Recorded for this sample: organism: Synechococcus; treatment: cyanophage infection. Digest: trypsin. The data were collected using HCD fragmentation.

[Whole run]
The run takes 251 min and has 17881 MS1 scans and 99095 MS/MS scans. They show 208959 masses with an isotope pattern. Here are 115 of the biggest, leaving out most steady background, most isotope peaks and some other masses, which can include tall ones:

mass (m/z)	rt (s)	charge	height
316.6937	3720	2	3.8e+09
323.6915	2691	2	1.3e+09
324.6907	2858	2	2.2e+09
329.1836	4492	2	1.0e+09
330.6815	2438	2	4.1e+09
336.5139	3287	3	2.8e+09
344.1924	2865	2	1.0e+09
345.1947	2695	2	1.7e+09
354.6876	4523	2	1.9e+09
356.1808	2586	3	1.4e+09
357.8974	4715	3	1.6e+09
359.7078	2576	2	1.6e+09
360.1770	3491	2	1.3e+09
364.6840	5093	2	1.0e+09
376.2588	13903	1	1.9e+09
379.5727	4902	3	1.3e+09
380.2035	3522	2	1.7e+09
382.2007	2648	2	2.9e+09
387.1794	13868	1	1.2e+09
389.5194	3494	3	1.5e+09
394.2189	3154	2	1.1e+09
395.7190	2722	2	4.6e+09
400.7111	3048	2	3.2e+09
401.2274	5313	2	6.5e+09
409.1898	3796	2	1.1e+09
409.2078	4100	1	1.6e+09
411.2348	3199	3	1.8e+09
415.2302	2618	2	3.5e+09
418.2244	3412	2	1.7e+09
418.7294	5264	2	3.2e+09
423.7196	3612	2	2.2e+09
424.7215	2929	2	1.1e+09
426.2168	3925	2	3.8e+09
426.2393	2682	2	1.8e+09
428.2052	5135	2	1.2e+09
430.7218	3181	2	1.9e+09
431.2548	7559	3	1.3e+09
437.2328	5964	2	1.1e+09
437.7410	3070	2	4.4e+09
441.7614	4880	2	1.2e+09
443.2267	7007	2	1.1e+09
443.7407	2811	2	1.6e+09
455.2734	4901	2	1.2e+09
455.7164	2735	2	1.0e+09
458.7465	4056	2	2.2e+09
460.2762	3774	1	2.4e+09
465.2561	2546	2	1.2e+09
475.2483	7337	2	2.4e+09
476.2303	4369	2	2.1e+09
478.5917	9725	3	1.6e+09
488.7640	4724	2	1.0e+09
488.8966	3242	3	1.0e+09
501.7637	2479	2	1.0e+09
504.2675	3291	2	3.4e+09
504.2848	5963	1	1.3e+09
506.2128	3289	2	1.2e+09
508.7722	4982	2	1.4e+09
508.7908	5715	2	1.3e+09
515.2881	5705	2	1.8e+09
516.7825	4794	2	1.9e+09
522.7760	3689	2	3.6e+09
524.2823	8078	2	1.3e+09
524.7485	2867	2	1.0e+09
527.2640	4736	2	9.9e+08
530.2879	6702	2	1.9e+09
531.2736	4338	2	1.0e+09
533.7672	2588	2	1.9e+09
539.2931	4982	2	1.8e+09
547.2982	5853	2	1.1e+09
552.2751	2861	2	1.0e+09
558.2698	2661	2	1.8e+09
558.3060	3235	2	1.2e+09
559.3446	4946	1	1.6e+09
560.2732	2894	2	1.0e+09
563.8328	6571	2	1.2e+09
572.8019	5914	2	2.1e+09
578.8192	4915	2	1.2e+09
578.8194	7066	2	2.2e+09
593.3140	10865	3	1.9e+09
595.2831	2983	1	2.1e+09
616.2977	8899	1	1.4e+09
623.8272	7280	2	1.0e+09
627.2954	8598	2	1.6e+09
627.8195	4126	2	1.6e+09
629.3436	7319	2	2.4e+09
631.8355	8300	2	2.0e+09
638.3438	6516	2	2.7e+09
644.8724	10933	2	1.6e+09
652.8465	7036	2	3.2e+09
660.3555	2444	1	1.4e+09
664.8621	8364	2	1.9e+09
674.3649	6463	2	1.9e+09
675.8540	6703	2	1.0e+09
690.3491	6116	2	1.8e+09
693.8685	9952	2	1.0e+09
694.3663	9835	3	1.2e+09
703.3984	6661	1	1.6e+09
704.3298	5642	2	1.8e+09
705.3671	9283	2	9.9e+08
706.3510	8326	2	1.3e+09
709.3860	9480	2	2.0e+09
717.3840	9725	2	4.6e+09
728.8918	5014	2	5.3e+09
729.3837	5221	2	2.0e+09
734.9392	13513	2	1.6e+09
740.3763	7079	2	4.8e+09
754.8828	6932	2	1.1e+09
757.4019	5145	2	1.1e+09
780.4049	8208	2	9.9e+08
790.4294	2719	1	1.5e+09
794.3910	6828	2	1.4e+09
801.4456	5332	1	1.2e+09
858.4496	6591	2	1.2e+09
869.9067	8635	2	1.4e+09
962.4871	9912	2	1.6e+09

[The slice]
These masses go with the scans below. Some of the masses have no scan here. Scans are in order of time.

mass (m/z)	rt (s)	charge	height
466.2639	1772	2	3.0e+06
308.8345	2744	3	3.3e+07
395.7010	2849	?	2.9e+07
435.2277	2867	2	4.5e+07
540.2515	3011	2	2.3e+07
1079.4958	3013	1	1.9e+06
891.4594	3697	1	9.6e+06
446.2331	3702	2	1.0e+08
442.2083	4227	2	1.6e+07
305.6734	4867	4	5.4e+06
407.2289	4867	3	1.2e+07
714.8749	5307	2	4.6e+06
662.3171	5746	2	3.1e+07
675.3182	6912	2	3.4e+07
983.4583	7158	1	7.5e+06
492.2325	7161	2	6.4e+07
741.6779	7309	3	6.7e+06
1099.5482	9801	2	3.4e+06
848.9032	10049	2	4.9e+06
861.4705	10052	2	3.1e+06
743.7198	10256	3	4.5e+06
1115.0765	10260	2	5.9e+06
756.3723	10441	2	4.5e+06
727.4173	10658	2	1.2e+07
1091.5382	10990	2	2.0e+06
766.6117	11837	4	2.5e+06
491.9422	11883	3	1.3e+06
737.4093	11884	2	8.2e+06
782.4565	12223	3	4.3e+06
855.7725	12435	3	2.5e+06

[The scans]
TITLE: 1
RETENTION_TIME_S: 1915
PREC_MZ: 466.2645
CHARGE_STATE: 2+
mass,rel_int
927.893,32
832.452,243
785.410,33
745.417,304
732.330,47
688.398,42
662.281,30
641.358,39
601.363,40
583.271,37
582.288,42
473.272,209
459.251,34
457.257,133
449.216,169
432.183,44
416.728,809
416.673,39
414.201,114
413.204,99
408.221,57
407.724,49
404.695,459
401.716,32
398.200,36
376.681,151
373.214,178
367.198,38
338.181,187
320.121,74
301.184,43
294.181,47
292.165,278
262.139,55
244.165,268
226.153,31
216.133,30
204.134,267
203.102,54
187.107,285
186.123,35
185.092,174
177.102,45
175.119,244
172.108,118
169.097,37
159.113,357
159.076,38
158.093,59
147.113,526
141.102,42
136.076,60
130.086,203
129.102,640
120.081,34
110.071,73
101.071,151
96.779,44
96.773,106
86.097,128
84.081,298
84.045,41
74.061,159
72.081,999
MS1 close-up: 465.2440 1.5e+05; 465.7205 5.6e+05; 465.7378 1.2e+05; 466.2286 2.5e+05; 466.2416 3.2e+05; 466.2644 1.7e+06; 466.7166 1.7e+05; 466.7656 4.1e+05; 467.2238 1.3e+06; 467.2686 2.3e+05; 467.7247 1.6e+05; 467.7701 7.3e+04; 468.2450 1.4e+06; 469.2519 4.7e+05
Matched peaks: 147.113 y(1); 473.272 y(4); 601.363 y(5); 301.184 y(5)++; 688.398 y(6); 745.417 y(7); 373.214 y(7)++; 832.452 y(8); 416.728 y(8)++; 187.107 b(2); 459.251 b(5); 785.410 b(8); 129.102 y(1)-H2O; 130.086 y(1)-NH3; 407.724 y(8)-H2O++; 408.221 y(8)-NH3++; 169.097 b(2)-H2O; 159.113 a(2); 216.133 a(3); 457.257 p-H2O++; 226.153 int(KP); 72.081 immonium V; 74.061 immonium T; 84.045 immonium Q-NH3; 84.081 immonium K-NH3; 101.071 immonium Q
Assignment: VSGSKPTQK 99%

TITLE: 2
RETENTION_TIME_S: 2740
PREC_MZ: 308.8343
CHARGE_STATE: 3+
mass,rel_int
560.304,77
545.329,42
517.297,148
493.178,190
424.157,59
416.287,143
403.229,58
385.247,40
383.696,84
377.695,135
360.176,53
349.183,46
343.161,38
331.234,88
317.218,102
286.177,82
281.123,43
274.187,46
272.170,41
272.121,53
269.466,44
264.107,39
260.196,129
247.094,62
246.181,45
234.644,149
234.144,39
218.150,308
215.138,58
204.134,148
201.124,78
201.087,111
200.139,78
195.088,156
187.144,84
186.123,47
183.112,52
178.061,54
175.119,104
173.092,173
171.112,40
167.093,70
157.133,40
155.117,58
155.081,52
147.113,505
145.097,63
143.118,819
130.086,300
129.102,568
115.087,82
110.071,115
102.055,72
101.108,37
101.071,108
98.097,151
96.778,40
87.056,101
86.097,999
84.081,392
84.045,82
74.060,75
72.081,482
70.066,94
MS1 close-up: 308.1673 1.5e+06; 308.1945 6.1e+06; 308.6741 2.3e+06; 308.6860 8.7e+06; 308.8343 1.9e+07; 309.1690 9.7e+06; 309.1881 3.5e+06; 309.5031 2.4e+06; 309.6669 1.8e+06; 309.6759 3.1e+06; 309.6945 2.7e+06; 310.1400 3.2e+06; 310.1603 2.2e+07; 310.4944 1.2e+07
Matched peaks: 147.113 y(1); 74.060 y(1)++; 218.150 y(2); 167.093 y(3)++; 349.183 y(6)++; 129.102 y(1)-H2O; 130.086 y(1)-NH3; 201.124 y(2)-NH3; 101.071 a(1); 200.139 a(2); 72.081 immonium V; 84.045 immonium Q-NH3; 84.081 immonium K-NH3; 86.097 immonium L/I; 87.056 immonium N; 101.108 immonium K; 110.071 immonium H
Assignment: QVNLHDAK 35%

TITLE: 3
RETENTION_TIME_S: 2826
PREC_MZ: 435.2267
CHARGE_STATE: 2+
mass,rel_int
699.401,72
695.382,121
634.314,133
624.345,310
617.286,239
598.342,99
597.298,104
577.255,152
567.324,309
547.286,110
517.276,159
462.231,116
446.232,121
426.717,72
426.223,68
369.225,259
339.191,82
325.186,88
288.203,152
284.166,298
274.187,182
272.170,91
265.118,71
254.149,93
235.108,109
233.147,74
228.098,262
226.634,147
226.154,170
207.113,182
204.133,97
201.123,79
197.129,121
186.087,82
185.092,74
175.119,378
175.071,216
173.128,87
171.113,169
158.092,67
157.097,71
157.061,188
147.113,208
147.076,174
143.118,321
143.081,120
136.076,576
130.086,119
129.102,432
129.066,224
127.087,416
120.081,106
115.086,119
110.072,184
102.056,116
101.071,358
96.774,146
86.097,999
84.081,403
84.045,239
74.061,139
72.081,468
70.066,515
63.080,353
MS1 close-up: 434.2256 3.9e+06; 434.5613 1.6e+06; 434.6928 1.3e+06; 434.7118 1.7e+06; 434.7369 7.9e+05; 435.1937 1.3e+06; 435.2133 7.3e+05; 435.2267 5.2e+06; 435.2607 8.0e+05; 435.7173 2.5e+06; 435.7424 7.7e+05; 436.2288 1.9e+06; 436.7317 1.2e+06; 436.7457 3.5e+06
Matched peaks: 175.119 y(1); 272.170 y(2); 369.225 y(3); 567.324 y(5); 284.166 y(5)++; 624.345 y(6); 695.382 y(7); 175.071 b(2); 158.092 y(1)-NH3; 226.634 y(4)-H2O++; 339.191 y(7)-H2O++; 157.061 b(2)-H2O; 228.098 b(3)-H2O; 147.076 a(2); 426.223 p-H2O++; 426.717 p-NH3++; 70.066 immonium P; 74.061 immonium T
Assignment: SSAGPTPPR 99%

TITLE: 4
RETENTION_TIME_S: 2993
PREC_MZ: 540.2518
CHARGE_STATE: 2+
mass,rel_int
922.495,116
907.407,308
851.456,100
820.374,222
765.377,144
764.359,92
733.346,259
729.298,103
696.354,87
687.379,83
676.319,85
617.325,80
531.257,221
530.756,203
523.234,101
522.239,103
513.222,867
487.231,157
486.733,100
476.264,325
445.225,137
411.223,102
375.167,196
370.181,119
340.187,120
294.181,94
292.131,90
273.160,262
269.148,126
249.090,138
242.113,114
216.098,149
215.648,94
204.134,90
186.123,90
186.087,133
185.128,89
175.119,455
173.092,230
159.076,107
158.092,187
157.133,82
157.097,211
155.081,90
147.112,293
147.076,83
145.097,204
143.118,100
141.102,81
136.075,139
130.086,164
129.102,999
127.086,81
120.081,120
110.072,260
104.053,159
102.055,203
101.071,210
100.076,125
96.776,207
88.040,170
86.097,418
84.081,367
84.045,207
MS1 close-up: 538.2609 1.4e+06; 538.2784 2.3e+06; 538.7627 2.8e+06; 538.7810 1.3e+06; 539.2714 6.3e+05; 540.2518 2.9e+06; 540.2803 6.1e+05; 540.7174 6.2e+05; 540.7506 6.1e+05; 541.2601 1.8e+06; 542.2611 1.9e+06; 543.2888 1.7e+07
Matched peaks: 175.119 y(1); 676.319 y(6); 733.346 y(7); 820.374 y(8); 907.407 y(9); 173.092 b(2); 158.092 y(1)-NH3; 155.081 b(2)-H2O; 242.113 b(3)-H2O; 145.097 a(2); 86.097 immonium L/I; 88.040 immonium D
Assignment: ATSSGSDALDR 99%

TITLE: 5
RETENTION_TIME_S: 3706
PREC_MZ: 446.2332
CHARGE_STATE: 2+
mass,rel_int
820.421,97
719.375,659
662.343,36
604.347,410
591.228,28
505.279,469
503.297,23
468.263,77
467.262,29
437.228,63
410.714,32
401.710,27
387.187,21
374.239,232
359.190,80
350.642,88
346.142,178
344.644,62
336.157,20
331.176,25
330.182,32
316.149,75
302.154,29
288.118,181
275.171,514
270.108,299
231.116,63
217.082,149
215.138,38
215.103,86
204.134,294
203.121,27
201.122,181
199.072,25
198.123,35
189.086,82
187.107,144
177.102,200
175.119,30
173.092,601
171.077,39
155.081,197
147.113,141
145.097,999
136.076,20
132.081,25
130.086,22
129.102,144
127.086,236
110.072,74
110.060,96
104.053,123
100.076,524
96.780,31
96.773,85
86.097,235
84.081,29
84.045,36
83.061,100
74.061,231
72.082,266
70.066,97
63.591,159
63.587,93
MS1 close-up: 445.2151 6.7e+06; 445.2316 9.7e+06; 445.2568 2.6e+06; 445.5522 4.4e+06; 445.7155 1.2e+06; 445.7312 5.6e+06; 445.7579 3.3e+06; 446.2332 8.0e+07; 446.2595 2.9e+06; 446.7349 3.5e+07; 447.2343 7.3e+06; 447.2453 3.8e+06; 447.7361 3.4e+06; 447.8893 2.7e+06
Matched peaks: 147.113 y(1); 204.134 y(2); 275.171 y(3); 374.239 y(4); 505.279 y(5); 604.347 y(6); 719.375 y(7); 820.421 y(8); 410.714 y(8)++; 173.092 b(2); 288.118 b(3); 387.187 b(4); 129.102 y(1)-H2O; 130.086 y(1)-NH3; 187.107 y(2)-NH3; 401.710 y(8)-H2O++; 155.081 b(2)-H2O; 270.108 b(3)-H2O; 145.097 a(2); 359.190 a(4); 437.228 p-H2O++; 189.086 int(TD-CO); 199.072 int(TD-H2O); 203.121 int(VM-CO); 215.103 int(DV); 217.082 int(TD); 231.116 int(VM); 302.154 int(MVA); 316.149 int(TDV); 330.182 int(VMV); 346.142 int(DVM); 72.082 immonium V; 74.061 immonium T; 84.081 immonium K-NH3; 104.053 immonium M
Assignment: ATDVMVAGK 99%

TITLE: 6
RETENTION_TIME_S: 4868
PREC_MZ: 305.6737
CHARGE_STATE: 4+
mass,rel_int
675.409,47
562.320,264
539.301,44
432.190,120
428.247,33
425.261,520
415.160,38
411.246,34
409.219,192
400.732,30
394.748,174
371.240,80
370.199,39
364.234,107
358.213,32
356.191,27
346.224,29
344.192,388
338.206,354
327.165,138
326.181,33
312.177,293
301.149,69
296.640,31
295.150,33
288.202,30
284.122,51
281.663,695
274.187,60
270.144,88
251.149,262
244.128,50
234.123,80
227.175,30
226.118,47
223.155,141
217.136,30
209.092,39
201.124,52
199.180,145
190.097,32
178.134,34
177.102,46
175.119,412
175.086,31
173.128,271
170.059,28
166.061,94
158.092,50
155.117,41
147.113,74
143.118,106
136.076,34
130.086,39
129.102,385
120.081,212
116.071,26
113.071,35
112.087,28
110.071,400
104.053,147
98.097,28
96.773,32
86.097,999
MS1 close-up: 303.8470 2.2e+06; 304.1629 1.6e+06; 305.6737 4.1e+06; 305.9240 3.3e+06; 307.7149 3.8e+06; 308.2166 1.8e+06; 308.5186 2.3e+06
Matched peaks: 175.119 y(1); 312.177 y(2); 425.261 y(3); 562.320 y(4); 281.663 y(4)++; 675.409 y(5); 338.206 y(5)++; 394.748 y(6)++; 244.128 b(2); 301.149 b(3); 432.190 b(4); 158.092 y(1)-NH3; 295.150 y(2)-NH3; 226.118 b(2)-H2O; 284.122 b(3)-NH3; 415.160 b(4)-NH3; 199.180 int(LL-CO); 223.155 int(LH-CO); 227.175 int(LL); 251.149 int(LH); 358.213 int(MLL); 364.234 int(LLH); 86.097 immonium L/I; 104.053 immonium M; 110.071 immonium H; 112.087 immonium R-NH3
Assignment: KN[+0.9840]GMLLHIHR 98%

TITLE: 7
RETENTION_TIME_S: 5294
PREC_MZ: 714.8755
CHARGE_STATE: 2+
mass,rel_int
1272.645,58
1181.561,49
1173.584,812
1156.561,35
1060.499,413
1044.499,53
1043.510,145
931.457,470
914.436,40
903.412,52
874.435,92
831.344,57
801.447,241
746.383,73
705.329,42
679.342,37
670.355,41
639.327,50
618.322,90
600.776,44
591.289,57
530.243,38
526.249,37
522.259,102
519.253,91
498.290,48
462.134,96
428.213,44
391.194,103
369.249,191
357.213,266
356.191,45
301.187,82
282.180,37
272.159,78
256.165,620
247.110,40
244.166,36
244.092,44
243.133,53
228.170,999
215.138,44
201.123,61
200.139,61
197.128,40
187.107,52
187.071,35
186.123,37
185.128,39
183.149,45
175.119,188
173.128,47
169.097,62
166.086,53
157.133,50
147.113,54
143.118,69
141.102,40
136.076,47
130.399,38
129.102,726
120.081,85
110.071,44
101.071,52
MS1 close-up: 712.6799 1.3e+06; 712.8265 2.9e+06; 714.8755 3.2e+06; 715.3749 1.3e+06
Matched peaks: 175.119 y(1); 391.194 y(3); 519.253 y(4); 618.322 y(5); 746.383 y(6); 874.435 y(7); 931.457 y(8); 1060.499 y(9); 1173.584 y(10); 1272.645 y(11); 256.165 b(2); 369.249 b(3); 498.290 b(4); 914.436 y(8)-NH3; 1156.561 y(10)-NH3; 129.102 a(1); 228.170 a(2); 187.071 int(EG); 215.138 int(LE-CO); 243.133 int(LE); 356.191 int(QQV); 428.213 int(LEGQ); 101.071 immonium Q
Assignment: [+57.0215]-VVLEGQQVQSER 80%

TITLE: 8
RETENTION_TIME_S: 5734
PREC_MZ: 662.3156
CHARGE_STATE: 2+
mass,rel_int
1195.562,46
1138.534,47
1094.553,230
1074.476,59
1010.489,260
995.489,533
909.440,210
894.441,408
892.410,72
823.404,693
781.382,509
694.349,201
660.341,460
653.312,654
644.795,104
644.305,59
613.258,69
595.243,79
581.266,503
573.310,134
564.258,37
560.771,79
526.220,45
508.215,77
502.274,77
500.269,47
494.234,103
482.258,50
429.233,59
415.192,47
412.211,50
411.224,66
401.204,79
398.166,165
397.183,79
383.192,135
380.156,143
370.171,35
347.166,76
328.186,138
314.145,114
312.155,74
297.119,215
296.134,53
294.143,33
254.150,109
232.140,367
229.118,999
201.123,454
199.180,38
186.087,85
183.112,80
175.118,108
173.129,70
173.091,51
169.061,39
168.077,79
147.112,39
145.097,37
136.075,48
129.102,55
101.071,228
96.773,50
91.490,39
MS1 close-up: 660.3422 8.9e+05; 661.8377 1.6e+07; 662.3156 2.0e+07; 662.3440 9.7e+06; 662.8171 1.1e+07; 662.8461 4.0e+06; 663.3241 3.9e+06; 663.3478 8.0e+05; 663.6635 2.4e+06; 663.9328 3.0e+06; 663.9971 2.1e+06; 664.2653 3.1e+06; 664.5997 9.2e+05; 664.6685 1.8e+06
Matched peaks: 175.118 y(1); 232.140 y(2); 347.166 y(3); 494.234 y(4); 581.266 y(5); 694.349 y(6); 781.382 y(7); 909.440 y(8); 1010.489 y(9); 1195.562 y(11); 186.087 b(2); 314.145 b(3); 415.192 b(4); 892.410 y(8)-NH3; 560.771 y(10)-H2O++; 168.077 b(2)-H2O; 169.061 b(2)-NH3; 296.134 b(3)-H2O; 297.119 b(3)-NH3; 397.183 b(4)-H2O; 398.166 b(4)-NH3; 526.220 b(5)-NH3; 613.258 b(6)-NH3; 1074.476 b(10)-H2O; 101.071 a(1); 653.312 p-H2O++; 173.129 int(SI-CO); 183.112 int(SI-H2O); 201.123 int(SI)
Assignment: QGQTQSISFDGR 99%
Looks chimeric with: VEVTAYSANNVR/2 at m/z 661.84, with 229.118 b(2); 328.186 b(3); 429.233 b(4); 500.269 b(5); 502.274 y(4); 573.310 y(5); 660.341 y(6); 823.404 y(7); 894.441 y(8); 995.489 y(9); 1094.553 y(10)

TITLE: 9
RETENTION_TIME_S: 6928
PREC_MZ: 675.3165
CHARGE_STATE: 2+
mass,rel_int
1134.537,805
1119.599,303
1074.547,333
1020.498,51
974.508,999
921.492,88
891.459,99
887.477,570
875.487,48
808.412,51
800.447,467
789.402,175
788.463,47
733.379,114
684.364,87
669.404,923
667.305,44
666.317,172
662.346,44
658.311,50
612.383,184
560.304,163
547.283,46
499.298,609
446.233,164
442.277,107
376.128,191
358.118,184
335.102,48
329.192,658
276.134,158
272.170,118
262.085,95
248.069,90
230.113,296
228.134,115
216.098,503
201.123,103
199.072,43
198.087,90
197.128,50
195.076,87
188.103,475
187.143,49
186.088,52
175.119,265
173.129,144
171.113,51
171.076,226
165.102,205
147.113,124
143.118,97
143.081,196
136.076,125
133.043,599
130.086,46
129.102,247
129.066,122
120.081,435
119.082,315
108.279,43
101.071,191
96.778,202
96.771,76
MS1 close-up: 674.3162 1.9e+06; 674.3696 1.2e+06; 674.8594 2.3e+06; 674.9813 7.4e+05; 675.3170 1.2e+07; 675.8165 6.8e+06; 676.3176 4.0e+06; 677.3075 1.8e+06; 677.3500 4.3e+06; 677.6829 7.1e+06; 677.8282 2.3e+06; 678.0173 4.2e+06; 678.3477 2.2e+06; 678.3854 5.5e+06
Matched peaks: 175.119 y(1); 272.170 y(2); 329.192 y(3); 442.277 y(4); 499.298 y(5); 612.383 y(6); 669.404 y(7); 800.447 y(8); 887.477 y(9); 974.508 y(10); 1134.537 y(11); 216.098 b(2); 376.128 b(3); 198.087 b(2)-H2O; 199.072 b(2)-NH3; 358.118 b(3)-H2O; 188.103 a(2); 666.317 p-H2O++; 143.118 int(GL-CO); 171.113 int(GL); 228.134 int(GLG); 248.069 int(C[+57.0215]S); 262.085 int(TC[+57.0215]); 335.102 int(C[+57.0215]SS); 133.043 immonium C(cam)
Assignment: NTC[+57.0215]SSMGLGIGPR 99%

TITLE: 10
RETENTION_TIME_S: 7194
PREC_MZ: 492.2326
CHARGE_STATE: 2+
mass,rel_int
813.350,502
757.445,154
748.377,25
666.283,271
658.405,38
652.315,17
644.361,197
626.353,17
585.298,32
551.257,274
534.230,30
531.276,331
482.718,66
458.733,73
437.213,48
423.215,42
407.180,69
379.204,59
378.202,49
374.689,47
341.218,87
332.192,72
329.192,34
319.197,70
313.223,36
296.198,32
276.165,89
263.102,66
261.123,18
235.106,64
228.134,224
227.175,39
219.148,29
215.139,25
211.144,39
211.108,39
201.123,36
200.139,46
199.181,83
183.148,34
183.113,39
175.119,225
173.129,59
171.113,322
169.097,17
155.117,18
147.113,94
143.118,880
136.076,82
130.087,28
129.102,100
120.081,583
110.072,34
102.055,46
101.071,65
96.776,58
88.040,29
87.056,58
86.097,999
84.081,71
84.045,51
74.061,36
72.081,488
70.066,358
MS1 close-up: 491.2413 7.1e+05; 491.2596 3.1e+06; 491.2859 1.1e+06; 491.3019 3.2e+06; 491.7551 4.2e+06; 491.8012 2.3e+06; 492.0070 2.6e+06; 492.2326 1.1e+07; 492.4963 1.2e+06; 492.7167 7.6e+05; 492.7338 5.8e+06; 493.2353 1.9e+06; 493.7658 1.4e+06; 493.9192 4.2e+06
Matched peaks: 175.119 y(1); 437.213 y(3); 551.257 y(4); 666.283 y(5); 813.350 y(6); 407.180 y(6)++; 171.113 b(2); 534.230 y(4)-NH3; 143.118 a(2); 235.106 int(FD-CO); 263.102 int(FD); 72.081 immonium V; 87.056 immonium N; 88.040 immonium D; 120.081 immonium F
Assignment: AVFDNFDR 99%

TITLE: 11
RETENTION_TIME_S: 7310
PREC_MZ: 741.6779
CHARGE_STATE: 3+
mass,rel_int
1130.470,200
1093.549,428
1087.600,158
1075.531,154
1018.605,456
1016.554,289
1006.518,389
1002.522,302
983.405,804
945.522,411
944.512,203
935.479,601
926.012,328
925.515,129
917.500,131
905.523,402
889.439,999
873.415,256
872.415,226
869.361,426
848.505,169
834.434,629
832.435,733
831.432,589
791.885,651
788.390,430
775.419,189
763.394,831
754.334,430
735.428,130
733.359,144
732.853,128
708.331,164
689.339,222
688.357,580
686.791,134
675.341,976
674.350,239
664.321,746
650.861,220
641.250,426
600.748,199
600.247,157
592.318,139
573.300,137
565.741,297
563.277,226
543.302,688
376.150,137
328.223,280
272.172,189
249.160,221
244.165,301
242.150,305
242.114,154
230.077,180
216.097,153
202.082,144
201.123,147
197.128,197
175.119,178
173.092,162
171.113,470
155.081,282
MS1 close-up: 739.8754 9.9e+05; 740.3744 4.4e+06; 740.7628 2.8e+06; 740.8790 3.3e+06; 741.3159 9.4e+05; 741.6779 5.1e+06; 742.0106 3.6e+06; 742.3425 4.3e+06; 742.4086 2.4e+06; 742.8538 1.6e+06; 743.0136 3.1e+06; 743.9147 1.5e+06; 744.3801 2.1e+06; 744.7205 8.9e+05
Matched peaks: 563.277 y(5); 664.321 y(6); 763.394 y(7); 834.434 y(8); 935.479 y(9); 1006.518 y(10); 1093.549 y(11); 791.885 y(15)++; 641.250 b(6); 754.334 b(7); 869.361 b(8); 983.405 b(9); 1130.470 b(10); 565.741 b(10)++; 1075.531 y(11)-H2O; 600.247 b(11)-H2O++; 600.748 b(11)-NH3++; 686.791 b(13)-NH3++
Assignment: HTDATDIDNFSATAVTNNSTK 99%

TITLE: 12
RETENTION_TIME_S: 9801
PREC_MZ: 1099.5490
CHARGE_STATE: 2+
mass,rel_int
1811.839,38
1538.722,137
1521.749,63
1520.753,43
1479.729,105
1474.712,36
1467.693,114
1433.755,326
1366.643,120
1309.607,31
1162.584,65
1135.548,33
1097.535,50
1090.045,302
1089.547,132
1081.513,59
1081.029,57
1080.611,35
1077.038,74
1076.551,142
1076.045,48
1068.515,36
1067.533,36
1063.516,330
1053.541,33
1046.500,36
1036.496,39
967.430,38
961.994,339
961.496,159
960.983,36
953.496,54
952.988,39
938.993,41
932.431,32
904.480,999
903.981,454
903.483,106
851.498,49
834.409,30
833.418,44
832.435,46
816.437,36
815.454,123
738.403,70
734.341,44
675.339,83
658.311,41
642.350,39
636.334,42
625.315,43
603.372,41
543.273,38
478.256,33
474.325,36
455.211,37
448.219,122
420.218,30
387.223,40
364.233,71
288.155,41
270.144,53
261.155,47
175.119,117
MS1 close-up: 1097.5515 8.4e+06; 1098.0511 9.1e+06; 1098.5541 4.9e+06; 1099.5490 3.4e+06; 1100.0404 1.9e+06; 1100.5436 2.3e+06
Matched peaks: 175.119 y(1); 478.256 y(4); 636.334 y(6); 1063.516 y(10); 1162.584 y(11); 1309.607 y(12); 1366.643 y(13); 1467.693 y(14); 734.341 y(14)++; 1538.722 y(15); 1811.839 y(18); 288.155 b(3); 387.223 b(4); 832.435 b(9); 1036.496 b(11); 1135.548 b(12); 1046.500 y(10)-NH3; 270.144 b(3)-H2O; 543.273 b(6)-H2O; 642.350 b(7)-H2O; 1067.533 p-CH4SO++
Assignment: SSLVSSVATGM[+15.9949]VPSGWSATTTR 90%

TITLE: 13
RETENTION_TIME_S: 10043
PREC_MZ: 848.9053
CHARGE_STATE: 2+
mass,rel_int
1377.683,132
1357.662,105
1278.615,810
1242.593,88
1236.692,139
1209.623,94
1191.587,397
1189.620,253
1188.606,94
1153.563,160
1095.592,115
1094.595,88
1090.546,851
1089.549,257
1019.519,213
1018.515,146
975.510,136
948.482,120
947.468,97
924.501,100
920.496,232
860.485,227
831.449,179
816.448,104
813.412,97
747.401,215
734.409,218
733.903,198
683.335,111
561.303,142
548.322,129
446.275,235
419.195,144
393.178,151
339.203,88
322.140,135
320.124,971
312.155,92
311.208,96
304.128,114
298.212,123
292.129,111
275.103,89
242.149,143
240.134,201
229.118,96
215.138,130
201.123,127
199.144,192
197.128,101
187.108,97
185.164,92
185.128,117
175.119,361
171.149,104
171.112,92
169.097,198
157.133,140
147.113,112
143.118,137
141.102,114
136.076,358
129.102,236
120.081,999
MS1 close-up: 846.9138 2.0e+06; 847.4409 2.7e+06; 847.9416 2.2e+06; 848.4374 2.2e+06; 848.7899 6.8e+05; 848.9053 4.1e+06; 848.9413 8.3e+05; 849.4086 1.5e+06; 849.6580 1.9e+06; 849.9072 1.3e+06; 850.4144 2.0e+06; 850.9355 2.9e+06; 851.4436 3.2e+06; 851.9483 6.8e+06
Matched peaks: 175.119 y(1); 446.275 y(4); 561.303 y(5); 747.401 y(7); 860.485 y(8); 975.510 y(9); 1090.546 y(10); 1191.587 y(11); 1278.615 y(12); 1377.683 y(13); 320.124 b(3); 419.195 b(4); 292.129 a(3); 143.118 int(GL-CO); 169.097 int(VS-H2O); 171.112 int(GL); 187.108 int(VS); 197.128 int(LT-H2O); 201.123 int(LS); 215.138 int(LT); 229.118 int(DL); 120.081 immonium F
Assignment: DGFVSTN[+0.9840]DLSVDGLTR 98%

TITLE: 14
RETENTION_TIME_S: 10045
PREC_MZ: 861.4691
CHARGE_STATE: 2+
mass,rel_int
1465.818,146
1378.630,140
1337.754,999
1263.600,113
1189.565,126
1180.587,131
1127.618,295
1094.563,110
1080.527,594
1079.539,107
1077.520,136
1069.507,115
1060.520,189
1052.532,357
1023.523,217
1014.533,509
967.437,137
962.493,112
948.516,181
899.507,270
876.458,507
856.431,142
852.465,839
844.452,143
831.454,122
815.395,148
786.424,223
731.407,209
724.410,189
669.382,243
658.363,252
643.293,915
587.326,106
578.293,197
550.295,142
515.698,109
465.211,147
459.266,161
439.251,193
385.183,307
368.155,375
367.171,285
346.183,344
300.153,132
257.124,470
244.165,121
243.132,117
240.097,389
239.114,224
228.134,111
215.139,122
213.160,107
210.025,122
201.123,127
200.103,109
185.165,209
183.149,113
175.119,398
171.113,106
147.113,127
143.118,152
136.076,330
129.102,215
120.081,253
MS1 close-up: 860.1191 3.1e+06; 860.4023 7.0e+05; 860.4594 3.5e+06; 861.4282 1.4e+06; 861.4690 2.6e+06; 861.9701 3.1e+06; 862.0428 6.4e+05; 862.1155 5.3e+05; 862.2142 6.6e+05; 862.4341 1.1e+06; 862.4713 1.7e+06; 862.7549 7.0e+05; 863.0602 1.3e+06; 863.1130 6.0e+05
Matched peaks: 175.119 y(1); 346.183 y(4); 459.266 y(5); 587.326 y(6); 658.363 y(7); 786.424 y(8); 899.507 y(9); 1014.533 y(10); 1127.618 y(11); 1337.754 y(13); 669.382 y(13)++; 1465.818 y(14); 257.124 b(2); 385.183 b(3); 724.410 y(14)-H2O++; 239.114 b(2)-H2O; 240.097 b(2)-NH3; 367.171 b(3)-H2O; 368.155 b(3)-NH3; 465.211 b(4)-NH3; 578.293 b(5)-NH3; 852.465 p-H2O++; 143.118 int(IG-CO); 171.113 int(IG); 200.103 int(QA); 228.134 int(IGG)
Assignment: QQQPLLDLQAQIGGGR 99%

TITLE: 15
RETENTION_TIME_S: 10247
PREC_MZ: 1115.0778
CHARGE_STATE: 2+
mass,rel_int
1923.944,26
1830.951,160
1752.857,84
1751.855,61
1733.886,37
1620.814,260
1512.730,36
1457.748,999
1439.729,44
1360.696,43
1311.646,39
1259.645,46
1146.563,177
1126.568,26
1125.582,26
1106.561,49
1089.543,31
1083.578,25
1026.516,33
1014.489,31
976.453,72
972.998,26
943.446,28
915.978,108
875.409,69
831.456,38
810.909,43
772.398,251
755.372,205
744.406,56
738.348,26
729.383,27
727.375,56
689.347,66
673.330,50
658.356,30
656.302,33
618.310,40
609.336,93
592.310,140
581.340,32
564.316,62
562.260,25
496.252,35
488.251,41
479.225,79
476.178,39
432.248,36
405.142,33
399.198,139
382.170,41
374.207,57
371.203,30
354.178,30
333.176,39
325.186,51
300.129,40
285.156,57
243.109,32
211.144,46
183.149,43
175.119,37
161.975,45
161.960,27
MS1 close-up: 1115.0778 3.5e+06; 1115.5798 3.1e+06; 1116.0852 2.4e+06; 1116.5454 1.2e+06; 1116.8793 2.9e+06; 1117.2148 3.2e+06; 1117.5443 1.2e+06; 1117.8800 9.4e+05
Matched peaks: 333.176 y(3); 432.248 y(4); 618.310 y(6); 689.347 y(7); 875.409 y(9); 976.453 y(10); 1089.543 y(11); 1146.563 y(12); 1259.645 y(13); 1360.696 y(14); 1457.748 y(15); 729.383 y(15)++; 1620.814 y(16); 810.909 y(16)++; 1733.886 y(17); 1830.951 y(18); 915.978 y(18)++; 972.998 y(19)++; 285.156 b(3); 399.198 b(4); 496.252 b(5); 609.336 b(6); 772.398 b(7); 1083.578 b(10); 1439.729 y(15)-H2O; 382.170 b(4)-NH3; 479.225 b(5)-NH3; 592.310 b(6)-NH3; 755.372 b(7)-NH3; 371.203 a(4); 581.340 a(6); 744.406 a(7); 1106.561 p-NH3++; 183.149 int(PI-CO); 211.144 int(PI); 243.109 int(QN); 300.129 int(GQN); 325.186 int(NPI); 374.207 int(PIY); 488.251 int(NPIY)
Assignment: VGQNPIYPTLGLTGEAGEVADK 99%

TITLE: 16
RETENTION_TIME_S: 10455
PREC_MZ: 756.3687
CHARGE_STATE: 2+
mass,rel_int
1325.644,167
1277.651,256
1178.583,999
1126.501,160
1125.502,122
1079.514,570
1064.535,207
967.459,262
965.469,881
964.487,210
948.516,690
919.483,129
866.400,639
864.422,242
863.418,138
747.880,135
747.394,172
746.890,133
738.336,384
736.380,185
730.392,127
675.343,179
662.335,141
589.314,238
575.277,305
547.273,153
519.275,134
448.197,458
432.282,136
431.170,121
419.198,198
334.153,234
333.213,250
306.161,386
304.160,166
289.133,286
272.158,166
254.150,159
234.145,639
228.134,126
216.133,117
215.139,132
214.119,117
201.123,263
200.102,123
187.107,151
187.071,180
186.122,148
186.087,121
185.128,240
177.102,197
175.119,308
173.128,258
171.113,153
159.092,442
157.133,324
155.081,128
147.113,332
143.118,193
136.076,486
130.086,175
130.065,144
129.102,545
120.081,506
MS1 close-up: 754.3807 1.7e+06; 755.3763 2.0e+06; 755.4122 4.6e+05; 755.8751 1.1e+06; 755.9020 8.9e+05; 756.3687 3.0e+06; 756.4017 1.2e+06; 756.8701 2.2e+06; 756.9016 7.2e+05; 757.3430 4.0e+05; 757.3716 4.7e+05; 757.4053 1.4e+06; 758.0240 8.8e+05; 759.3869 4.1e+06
Matched peaks: 304.160 y(2); 575.277 y(5); 738.336 y(6); 866.400 y(7); 965.469 y(8); 1064.535 y(9); 1178.583 y(10); 1325.644 y(11); 334.153 b(2); 448.197 b(3); 547.273 b(4); 431.170 b(3)-NH3; 306.161 a(2); 120.081 immonium F; 136.076 immonium Y; 159.092 immonium W
Assignment: WFNVVQYGVDRE 99%

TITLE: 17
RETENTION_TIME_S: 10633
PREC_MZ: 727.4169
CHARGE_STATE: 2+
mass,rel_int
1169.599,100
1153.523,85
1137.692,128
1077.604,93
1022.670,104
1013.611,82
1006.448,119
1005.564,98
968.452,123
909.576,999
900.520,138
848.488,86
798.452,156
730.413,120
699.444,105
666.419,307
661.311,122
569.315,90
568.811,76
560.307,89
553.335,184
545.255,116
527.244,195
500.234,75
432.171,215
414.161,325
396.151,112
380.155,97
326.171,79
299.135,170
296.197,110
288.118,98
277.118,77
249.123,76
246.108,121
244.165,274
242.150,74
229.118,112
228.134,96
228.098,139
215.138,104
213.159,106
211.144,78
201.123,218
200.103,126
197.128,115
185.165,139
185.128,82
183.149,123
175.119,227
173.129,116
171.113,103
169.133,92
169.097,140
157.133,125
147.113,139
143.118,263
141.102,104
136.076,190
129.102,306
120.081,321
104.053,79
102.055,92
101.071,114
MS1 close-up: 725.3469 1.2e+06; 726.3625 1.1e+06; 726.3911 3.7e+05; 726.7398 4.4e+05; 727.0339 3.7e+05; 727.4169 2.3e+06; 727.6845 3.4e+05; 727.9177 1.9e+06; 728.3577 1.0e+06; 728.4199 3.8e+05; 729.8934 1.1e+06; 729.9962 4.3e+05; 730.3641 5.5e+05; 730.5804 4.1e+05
Matched peaks: 147.113 y(1); 244.165 y(2); 699.444 y(6); 909.576 y(8); 1022.670 y(9); 1137.692 y(10); 246.108 b(3); 432.171 b(5); 545.255 b(6); 129.102 y(1)-H2O; 228.098 b(3)-H2O; 299.135 b(4)-H2O; 414.161 b(5)-H2O; 527.244 b(6)-H2O; 288.118 int(TAD); 326.171 int(DLP); 553.335 int(PITLQ); 666.419 int(PITLQI); 101.071 immonium Q
Assignment: SGTADLPITLQIPK 99%

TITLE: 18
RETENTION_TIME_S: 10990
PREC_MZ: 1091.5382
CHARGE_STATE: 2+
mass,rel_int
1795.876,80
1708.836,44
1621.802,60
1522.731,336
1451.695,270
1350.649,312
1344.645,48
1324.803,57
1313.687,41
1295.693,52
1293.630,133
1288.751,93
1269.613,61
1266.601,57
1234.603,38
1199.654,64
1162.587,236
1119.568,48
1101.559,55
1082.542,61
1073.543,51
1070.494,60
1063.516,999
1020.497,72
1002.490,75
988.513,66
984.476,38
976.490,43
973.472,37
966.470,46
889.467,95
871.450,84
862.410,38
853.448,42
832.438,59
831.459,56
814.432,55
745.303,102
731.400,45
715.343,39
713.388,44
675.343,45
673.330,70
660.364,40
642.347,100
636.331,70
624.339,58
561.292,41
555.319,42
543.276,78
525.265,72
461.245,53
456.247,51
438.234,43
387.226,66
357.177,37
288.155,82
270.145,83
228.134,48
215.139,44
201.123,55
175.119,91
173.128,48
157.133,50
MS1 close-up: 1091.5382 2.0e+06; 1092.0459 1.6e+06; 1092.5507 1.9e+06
Relative to scan 12, this peptide measures about 16.02 Da lighter. Shared peaks include that scan's b(3), b(4), b(9), y(1), y(6), y(10) and y(11). Shifted by that mass: that scan's b(11) to 1020.497, y(13) to 1350.649, y(14) to 1451.695, y(15) to 1522.731.
Matched peaks: 175.119 y(1); 636.331 y(6); 966.470 y(9); 1063.516 y(10); 1162.587 y(11); 1293.630 y(12); 1350.649 y(13); 1451.695 y(14); 1522.731 y(15); 1621.802 y(16); 1708.836 y(17); 1795.876 y(18); 288.155 b(3); 387.226 b(4); 561.292 b(6); 660.364 b(7); 731.400 b(8); 832.438 b(9); 889.467 b(10); 1020.497 b(11); 1119.568 b(12); 862.410 y(8)-NH3; 270.145 b(3)-H2O; 456.247 b(5)-H2O; 543.276 b(6)-H2O; 642.347 b(7)-H2O; 713.388 b(8)-H2O; 814.432 b(9)-H2O; 871.450 b(10)-H2O; 1002.490 b(11)-H2O; 1101.559 b(12)-H2O; 1082.542 p-H2O++; 173.128 int(SL-CO); 201.123 int(SL)
Assignment: SSLVSSVATGMVPSGWSATTTR 99%

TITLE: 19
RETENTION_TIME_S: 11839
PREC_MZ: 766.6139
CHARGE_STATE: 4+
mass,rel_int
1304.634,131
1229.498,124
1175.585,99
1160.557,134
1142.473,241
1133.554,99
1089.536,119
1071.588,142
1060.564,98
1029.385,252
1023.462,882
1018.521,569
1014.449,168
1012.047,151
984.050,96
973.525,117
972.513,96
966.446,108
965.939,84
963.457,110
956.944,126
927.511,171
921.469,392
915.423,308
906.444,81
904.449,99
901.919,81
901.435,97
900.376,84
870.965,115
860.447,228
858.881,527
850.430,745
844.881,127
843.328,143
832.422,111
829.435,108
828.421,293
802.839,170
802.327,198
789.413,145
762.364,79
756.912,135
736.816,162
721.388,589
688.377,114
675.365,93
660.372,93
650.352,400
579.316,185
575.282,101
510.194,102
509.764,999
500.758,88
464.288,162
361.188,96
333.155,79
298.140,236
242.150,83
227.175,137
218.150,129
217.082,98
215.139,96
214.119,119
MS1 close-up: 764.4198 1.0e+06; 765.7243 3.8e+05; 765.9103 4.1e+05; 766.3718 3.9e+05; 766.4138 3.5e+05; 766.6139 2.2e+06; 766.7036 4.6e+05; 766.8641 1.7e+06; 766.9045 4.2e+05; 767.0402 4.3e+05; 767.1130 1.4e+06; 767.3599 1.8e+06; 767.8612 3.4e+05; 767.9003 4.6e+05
Matched peaks: 218.150 y(2); 464.288 y(4); 579.316 y(5); 650.352 y(6); 721.388 y(7); 850.430 y(8); 921.469 y(9); 1018.521 y(10); 509.764 y(10)++; 1133.554 y(11); 1175.585 y(22)++; 510.194 b(5); 843.328 b(8); 1029.385 b(10); 1142.473 b(11); 1229.498 b(12); 736.816 b(14)++; 858.881 b(16)++; 915.423 b(17)++; 965.939 b(18)++; 1023.462 b(19)++; 832.422 y(8)-H2O; 904.449 y(9)-NH3; 500.758 y(10)-H2O++; 956.944 b(18)-H2O++; 1014.449 b(19)-H2O++; 762.364 p-NH3++++; 215.139 int(LT); 217.082 int(TD); 227.175 int(LL); 298.140 int(PAE); 966.446 b(18)++ isotope
Assignment: AEDGHGFEGELSKDMLLTDPAEAADFVAK 99%

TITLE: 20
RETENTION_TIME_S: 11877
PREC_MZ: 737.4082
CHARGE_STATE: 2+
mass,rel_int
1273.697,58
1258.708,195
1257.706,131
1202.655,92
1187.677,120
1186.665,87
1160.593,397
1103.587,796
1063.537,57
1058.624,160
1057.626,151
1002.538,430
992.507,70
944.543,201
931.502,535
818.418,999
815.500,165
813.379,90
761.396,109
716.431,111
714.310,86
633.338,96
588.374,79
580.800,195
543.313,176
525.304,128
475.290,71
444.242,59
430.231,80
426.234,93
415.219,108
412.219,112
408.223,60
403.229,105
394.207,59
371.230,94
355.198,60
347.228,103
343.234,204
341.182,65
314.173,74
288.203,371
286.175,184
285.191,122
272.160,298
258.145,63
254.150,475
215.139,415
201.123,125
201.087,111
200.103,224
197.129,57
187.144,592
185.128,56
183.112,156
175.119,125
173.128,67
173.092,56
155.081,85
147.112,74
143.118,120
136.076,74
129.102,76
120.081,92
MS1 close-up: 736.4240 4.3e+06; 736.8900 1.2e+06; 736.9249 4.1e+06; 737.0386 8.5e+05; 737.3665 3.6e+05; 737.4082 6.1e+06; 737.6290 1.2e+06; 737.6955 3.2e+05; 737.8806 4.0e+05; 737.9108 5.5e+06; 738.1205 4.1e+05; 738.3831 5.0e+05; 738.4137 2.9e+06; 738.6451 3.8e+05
Matched peaks: 175.119 y(1); 288.203 y(2); 403.229 y(3); 633.338 y(5); 761.396 y(6); 818.418 y(7); 931.502 y(8); 1002.538 y(9); 1103.587 y(10); 1202.655 y(11); 1273.697 y(12); 201.123 b(2); 272.160 b(3); 371.230 b(4); 543.313 b(6); 183.112 b(2)-H2O; 254.150 b(3)-H2O; 525.304 b(6)-H2O; 173.128 a(2); 343.234 a(4); 155.081 int(TA-H2O); 173.092 int(TA); 185.128 int(AI); 258.145 int(SAV); 286.175 int(TAI)
Assignment: LSAVTAIGQMVDLR 99%

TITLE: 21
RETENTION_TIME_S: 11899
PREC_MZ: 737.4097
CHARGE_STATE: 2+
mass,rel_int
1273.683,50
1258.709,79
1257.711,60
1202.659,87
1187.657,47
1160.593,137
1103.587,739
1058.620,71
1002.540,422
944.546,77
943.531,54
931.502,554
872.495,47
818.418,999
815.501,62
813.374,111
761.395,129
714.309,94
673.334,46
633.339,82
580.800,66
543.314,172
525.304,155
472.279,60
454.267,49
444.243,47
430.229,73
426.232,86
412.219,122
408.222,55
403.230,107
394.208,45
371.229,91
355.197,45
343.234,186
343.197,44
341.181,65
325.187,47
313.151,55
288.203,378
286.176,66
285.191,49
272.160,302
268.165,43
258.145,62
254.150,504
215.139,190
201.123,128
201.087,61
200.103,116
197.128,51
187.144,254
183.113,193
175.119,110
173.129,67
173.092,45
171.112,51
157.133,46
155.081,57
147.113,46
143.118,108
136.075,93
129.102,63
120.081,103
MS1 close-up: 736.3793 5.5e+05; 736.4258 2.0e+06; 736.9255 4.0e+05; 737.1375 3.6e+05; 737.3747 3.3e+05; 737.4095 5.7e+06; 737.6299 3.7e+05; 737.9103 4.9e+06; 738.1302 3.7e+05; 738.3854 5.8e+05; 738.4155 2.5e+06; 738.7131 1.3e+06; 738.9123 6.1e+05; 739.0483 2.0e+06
Same precursor as scan 20 and at about the same time. Shared peaks include scan 20's y(5), y(6), y(7), y(8), y(9), y(10), y(11) and y(12).
Matched peaks: 175.119 y(1); 288.203 y(2); 403.230 y(3); 633.339 y(5); 761.395 y(6); 818.418 y(7); 931.502 y(8); 1002.540 y(9); 1103.587 y(10); 1202.659 y(11); 1273.683 y(12); 201.123 b(2); 272.160 b(3); 371.229 b(4); 472.279 b(5); 543.314 b(6); 183.113 b(2)-H2O; 254.150 b(3)-H2O; 454.267 b(5)-H2O; 525.304 b(6)-H2O; 173.129 a(2); 343.234 a(4); 143.118 int(AV-CO); 155.081 int(TA-H2O); 171.112 int(AV); 173.092 int(TA); 258.145 int(SAV); 268.165 int(TAI-H2O); 286.176 int(TAI); 343.197 int(AVTA)
Assignment: LSAVTAIGQMVDLR 99%

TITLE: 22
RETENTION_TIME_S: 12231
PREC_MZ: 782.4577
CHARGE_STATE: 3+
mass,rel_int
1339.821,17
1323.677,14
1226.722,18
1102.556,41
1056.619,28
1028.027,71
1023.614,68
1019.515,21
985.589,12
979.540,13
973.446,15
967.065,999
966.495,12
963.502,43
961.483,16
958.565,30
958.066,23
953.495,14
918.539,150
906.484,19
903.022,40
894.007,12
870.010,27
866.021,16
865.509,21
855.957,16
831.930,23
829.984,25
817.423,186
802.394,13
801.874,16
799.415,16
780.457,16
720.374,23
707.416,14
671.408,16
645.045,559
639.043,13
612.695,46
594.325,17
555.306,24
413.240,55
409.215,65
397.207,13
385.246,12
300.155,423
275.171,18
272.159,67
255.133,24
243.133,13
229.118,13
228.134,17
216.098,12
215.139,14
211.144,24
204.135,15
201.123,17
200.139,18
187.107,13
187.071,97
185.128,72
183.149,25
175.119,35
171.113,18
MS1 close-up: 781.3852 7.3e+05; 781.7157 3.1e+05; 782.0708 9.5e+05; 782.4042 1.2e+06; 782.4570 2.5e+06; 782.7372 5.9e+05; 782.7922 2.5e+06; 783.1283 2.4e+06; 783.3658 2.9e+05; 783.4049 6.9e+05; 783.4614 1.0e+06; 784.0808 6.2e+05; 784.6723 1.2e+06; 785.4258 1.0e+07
Matched peaks: 204.135 y(2); 275.171 y(3); 671.408 y(7); 985.589 y(10); 1056.619 y(11); 1226.722 y(13); 870.010 y(19)++; 918.539 y(20)++; 967.065 y(21)++; 1023.614 y(22)++; 187.071 b(2); 300.155 b(3); 413.240 b(4); 187.107 y(2)-NH3; 958.066 y(21)-H2O++; 272.159 a(3); 385.246 a(4); 171.113 int(AV); 183.149 int(LP-CO); 185.128 int(AI); 201.123 int(TV); 211.144 int(LP); 216.098 int(GTG); 228.134 int(VAG); 958.565 y(21)-H2O++ isotope
Assignment: DAILPPGTGAILAVAASRPTVVAGK 99%

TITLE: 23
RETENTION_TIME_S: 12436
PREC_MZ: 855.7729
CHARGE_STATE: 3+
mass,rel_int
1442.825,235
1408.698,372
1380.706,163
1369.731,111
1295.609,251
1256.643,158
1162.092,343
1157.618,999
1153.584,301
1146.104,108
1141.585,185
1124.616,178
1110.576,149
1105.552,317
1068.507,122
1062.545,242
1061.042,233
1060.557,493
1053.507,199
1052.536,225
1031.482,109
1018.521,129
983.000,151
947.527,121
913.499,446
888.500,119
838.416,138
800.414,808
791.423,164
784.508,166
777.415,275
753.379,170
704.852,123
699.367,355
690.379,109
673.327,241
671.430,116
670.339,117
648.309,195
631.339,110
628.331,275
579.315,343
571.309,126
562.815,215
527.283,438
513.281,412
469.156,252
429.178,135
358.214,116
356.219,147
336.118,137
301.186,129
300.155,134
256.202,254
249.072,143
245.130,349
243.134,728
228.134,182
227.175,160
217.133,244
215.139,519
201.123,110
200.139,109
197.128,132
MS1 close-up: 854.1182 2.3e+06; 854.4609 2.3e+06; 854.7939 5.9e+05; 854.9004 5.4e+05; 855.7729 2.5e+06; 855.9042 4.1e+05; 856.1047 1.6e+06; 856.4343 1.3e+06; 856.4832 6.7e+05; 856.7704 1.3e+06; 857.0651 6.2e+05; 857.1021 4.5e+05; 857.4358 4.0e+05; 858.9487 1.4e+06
Matched peaks: 301.186 y(3); 527.283 y(5); 628.331 y(6); 699.367 y(7); 800.414 y(8); 913.499 y(9); 1060.557 y(10); 1157.618 y(11); 579.315 y(11)++; 983.000 y(18)++; 1018.521 y(19)++; 1105.552 y(21)++; 1162.092 y(22)++; 243.134 b(2); 356.219 b(3); 1295.609 b(12); 1408.698 b(13); 1153.584 y(22)-NH3++; 215.139 a(2); 1380.706 a(13); 200.139 int(IN-CO); 201.123 int(LS); 217.133 int(PF-CO); 228.134 int(IN); 245.130 int(PF); 358.214 int(LPF)
Assignment: IELSSATQSEINLPFITATPEGPK and a sodium ion in place of a proton (+21.982 Da), position not fixed by the fragments 90%

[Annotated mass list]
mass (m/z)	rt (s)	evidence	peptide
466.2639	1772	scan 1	VSGSKPTQK
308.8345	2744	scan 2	QVNLHDAK (only a guess)
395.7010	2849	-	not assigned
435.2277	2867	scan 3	SSAGPTPPR
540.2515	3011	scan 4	ATSSGSDALDR
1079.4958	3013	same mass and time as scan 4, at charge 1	ATSSGSDALDR
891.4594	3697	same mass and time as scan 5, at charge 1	ATDVMVAGK
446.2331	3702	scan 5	ATDVMVAGK
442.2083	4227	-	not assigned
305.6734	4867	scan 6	KN[+0.9840]GMLLHIHR
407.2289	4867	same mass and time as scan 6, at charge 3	KN[+0.9840]GMLLHIHR
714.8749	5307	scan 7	[+57.0215]-VVLEGQQVQSER (uncertain)
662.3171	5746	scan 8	QGQTQSISFDGR
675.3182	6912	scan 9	NTC[+57.0215]SSMGLGIGPR
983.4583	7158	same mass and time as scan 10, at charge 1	AVFDNFDR
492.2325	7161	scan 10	AVFDNFDR
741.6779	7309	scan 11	HTDATDIDNFSATAVTNNSTK
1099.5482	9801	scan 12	SSLVSSVATGM[+15.9949]VPSGWSATTTR
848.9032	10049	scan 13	DGFVSTN[+0.9840]DLSVDGLTR
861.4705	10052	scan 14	QQQPLLDLQAQIGGGR
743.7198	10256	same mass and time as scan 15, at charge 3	VGQNPIYPTLGLTGEAGEVADK
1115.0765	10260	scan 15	VGQNPIYPTLGLTGEAGEVADK
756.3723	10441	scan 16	WFNVVQYGVDRE
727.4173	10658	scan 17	SGTADLPITLQIPK
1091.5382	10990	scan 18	SSLVSSVATGMVPSGWSATTTR
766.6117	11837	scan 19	AEDGHGFEGELSKDMLLTDPAEAADFVAK
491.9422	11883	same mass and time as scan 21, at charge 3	LSAVTAIGQMVDLR
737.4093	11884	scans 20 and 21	LSAVTAIGQMVDLR
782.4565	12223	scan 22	DAILPPGTGAILAVAASRPTVVAGK
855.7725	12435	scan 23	IELSSATQSEINLPFITATPEGPK with a sodium ion in place of a proton (+21.982 Da) (unlocalised)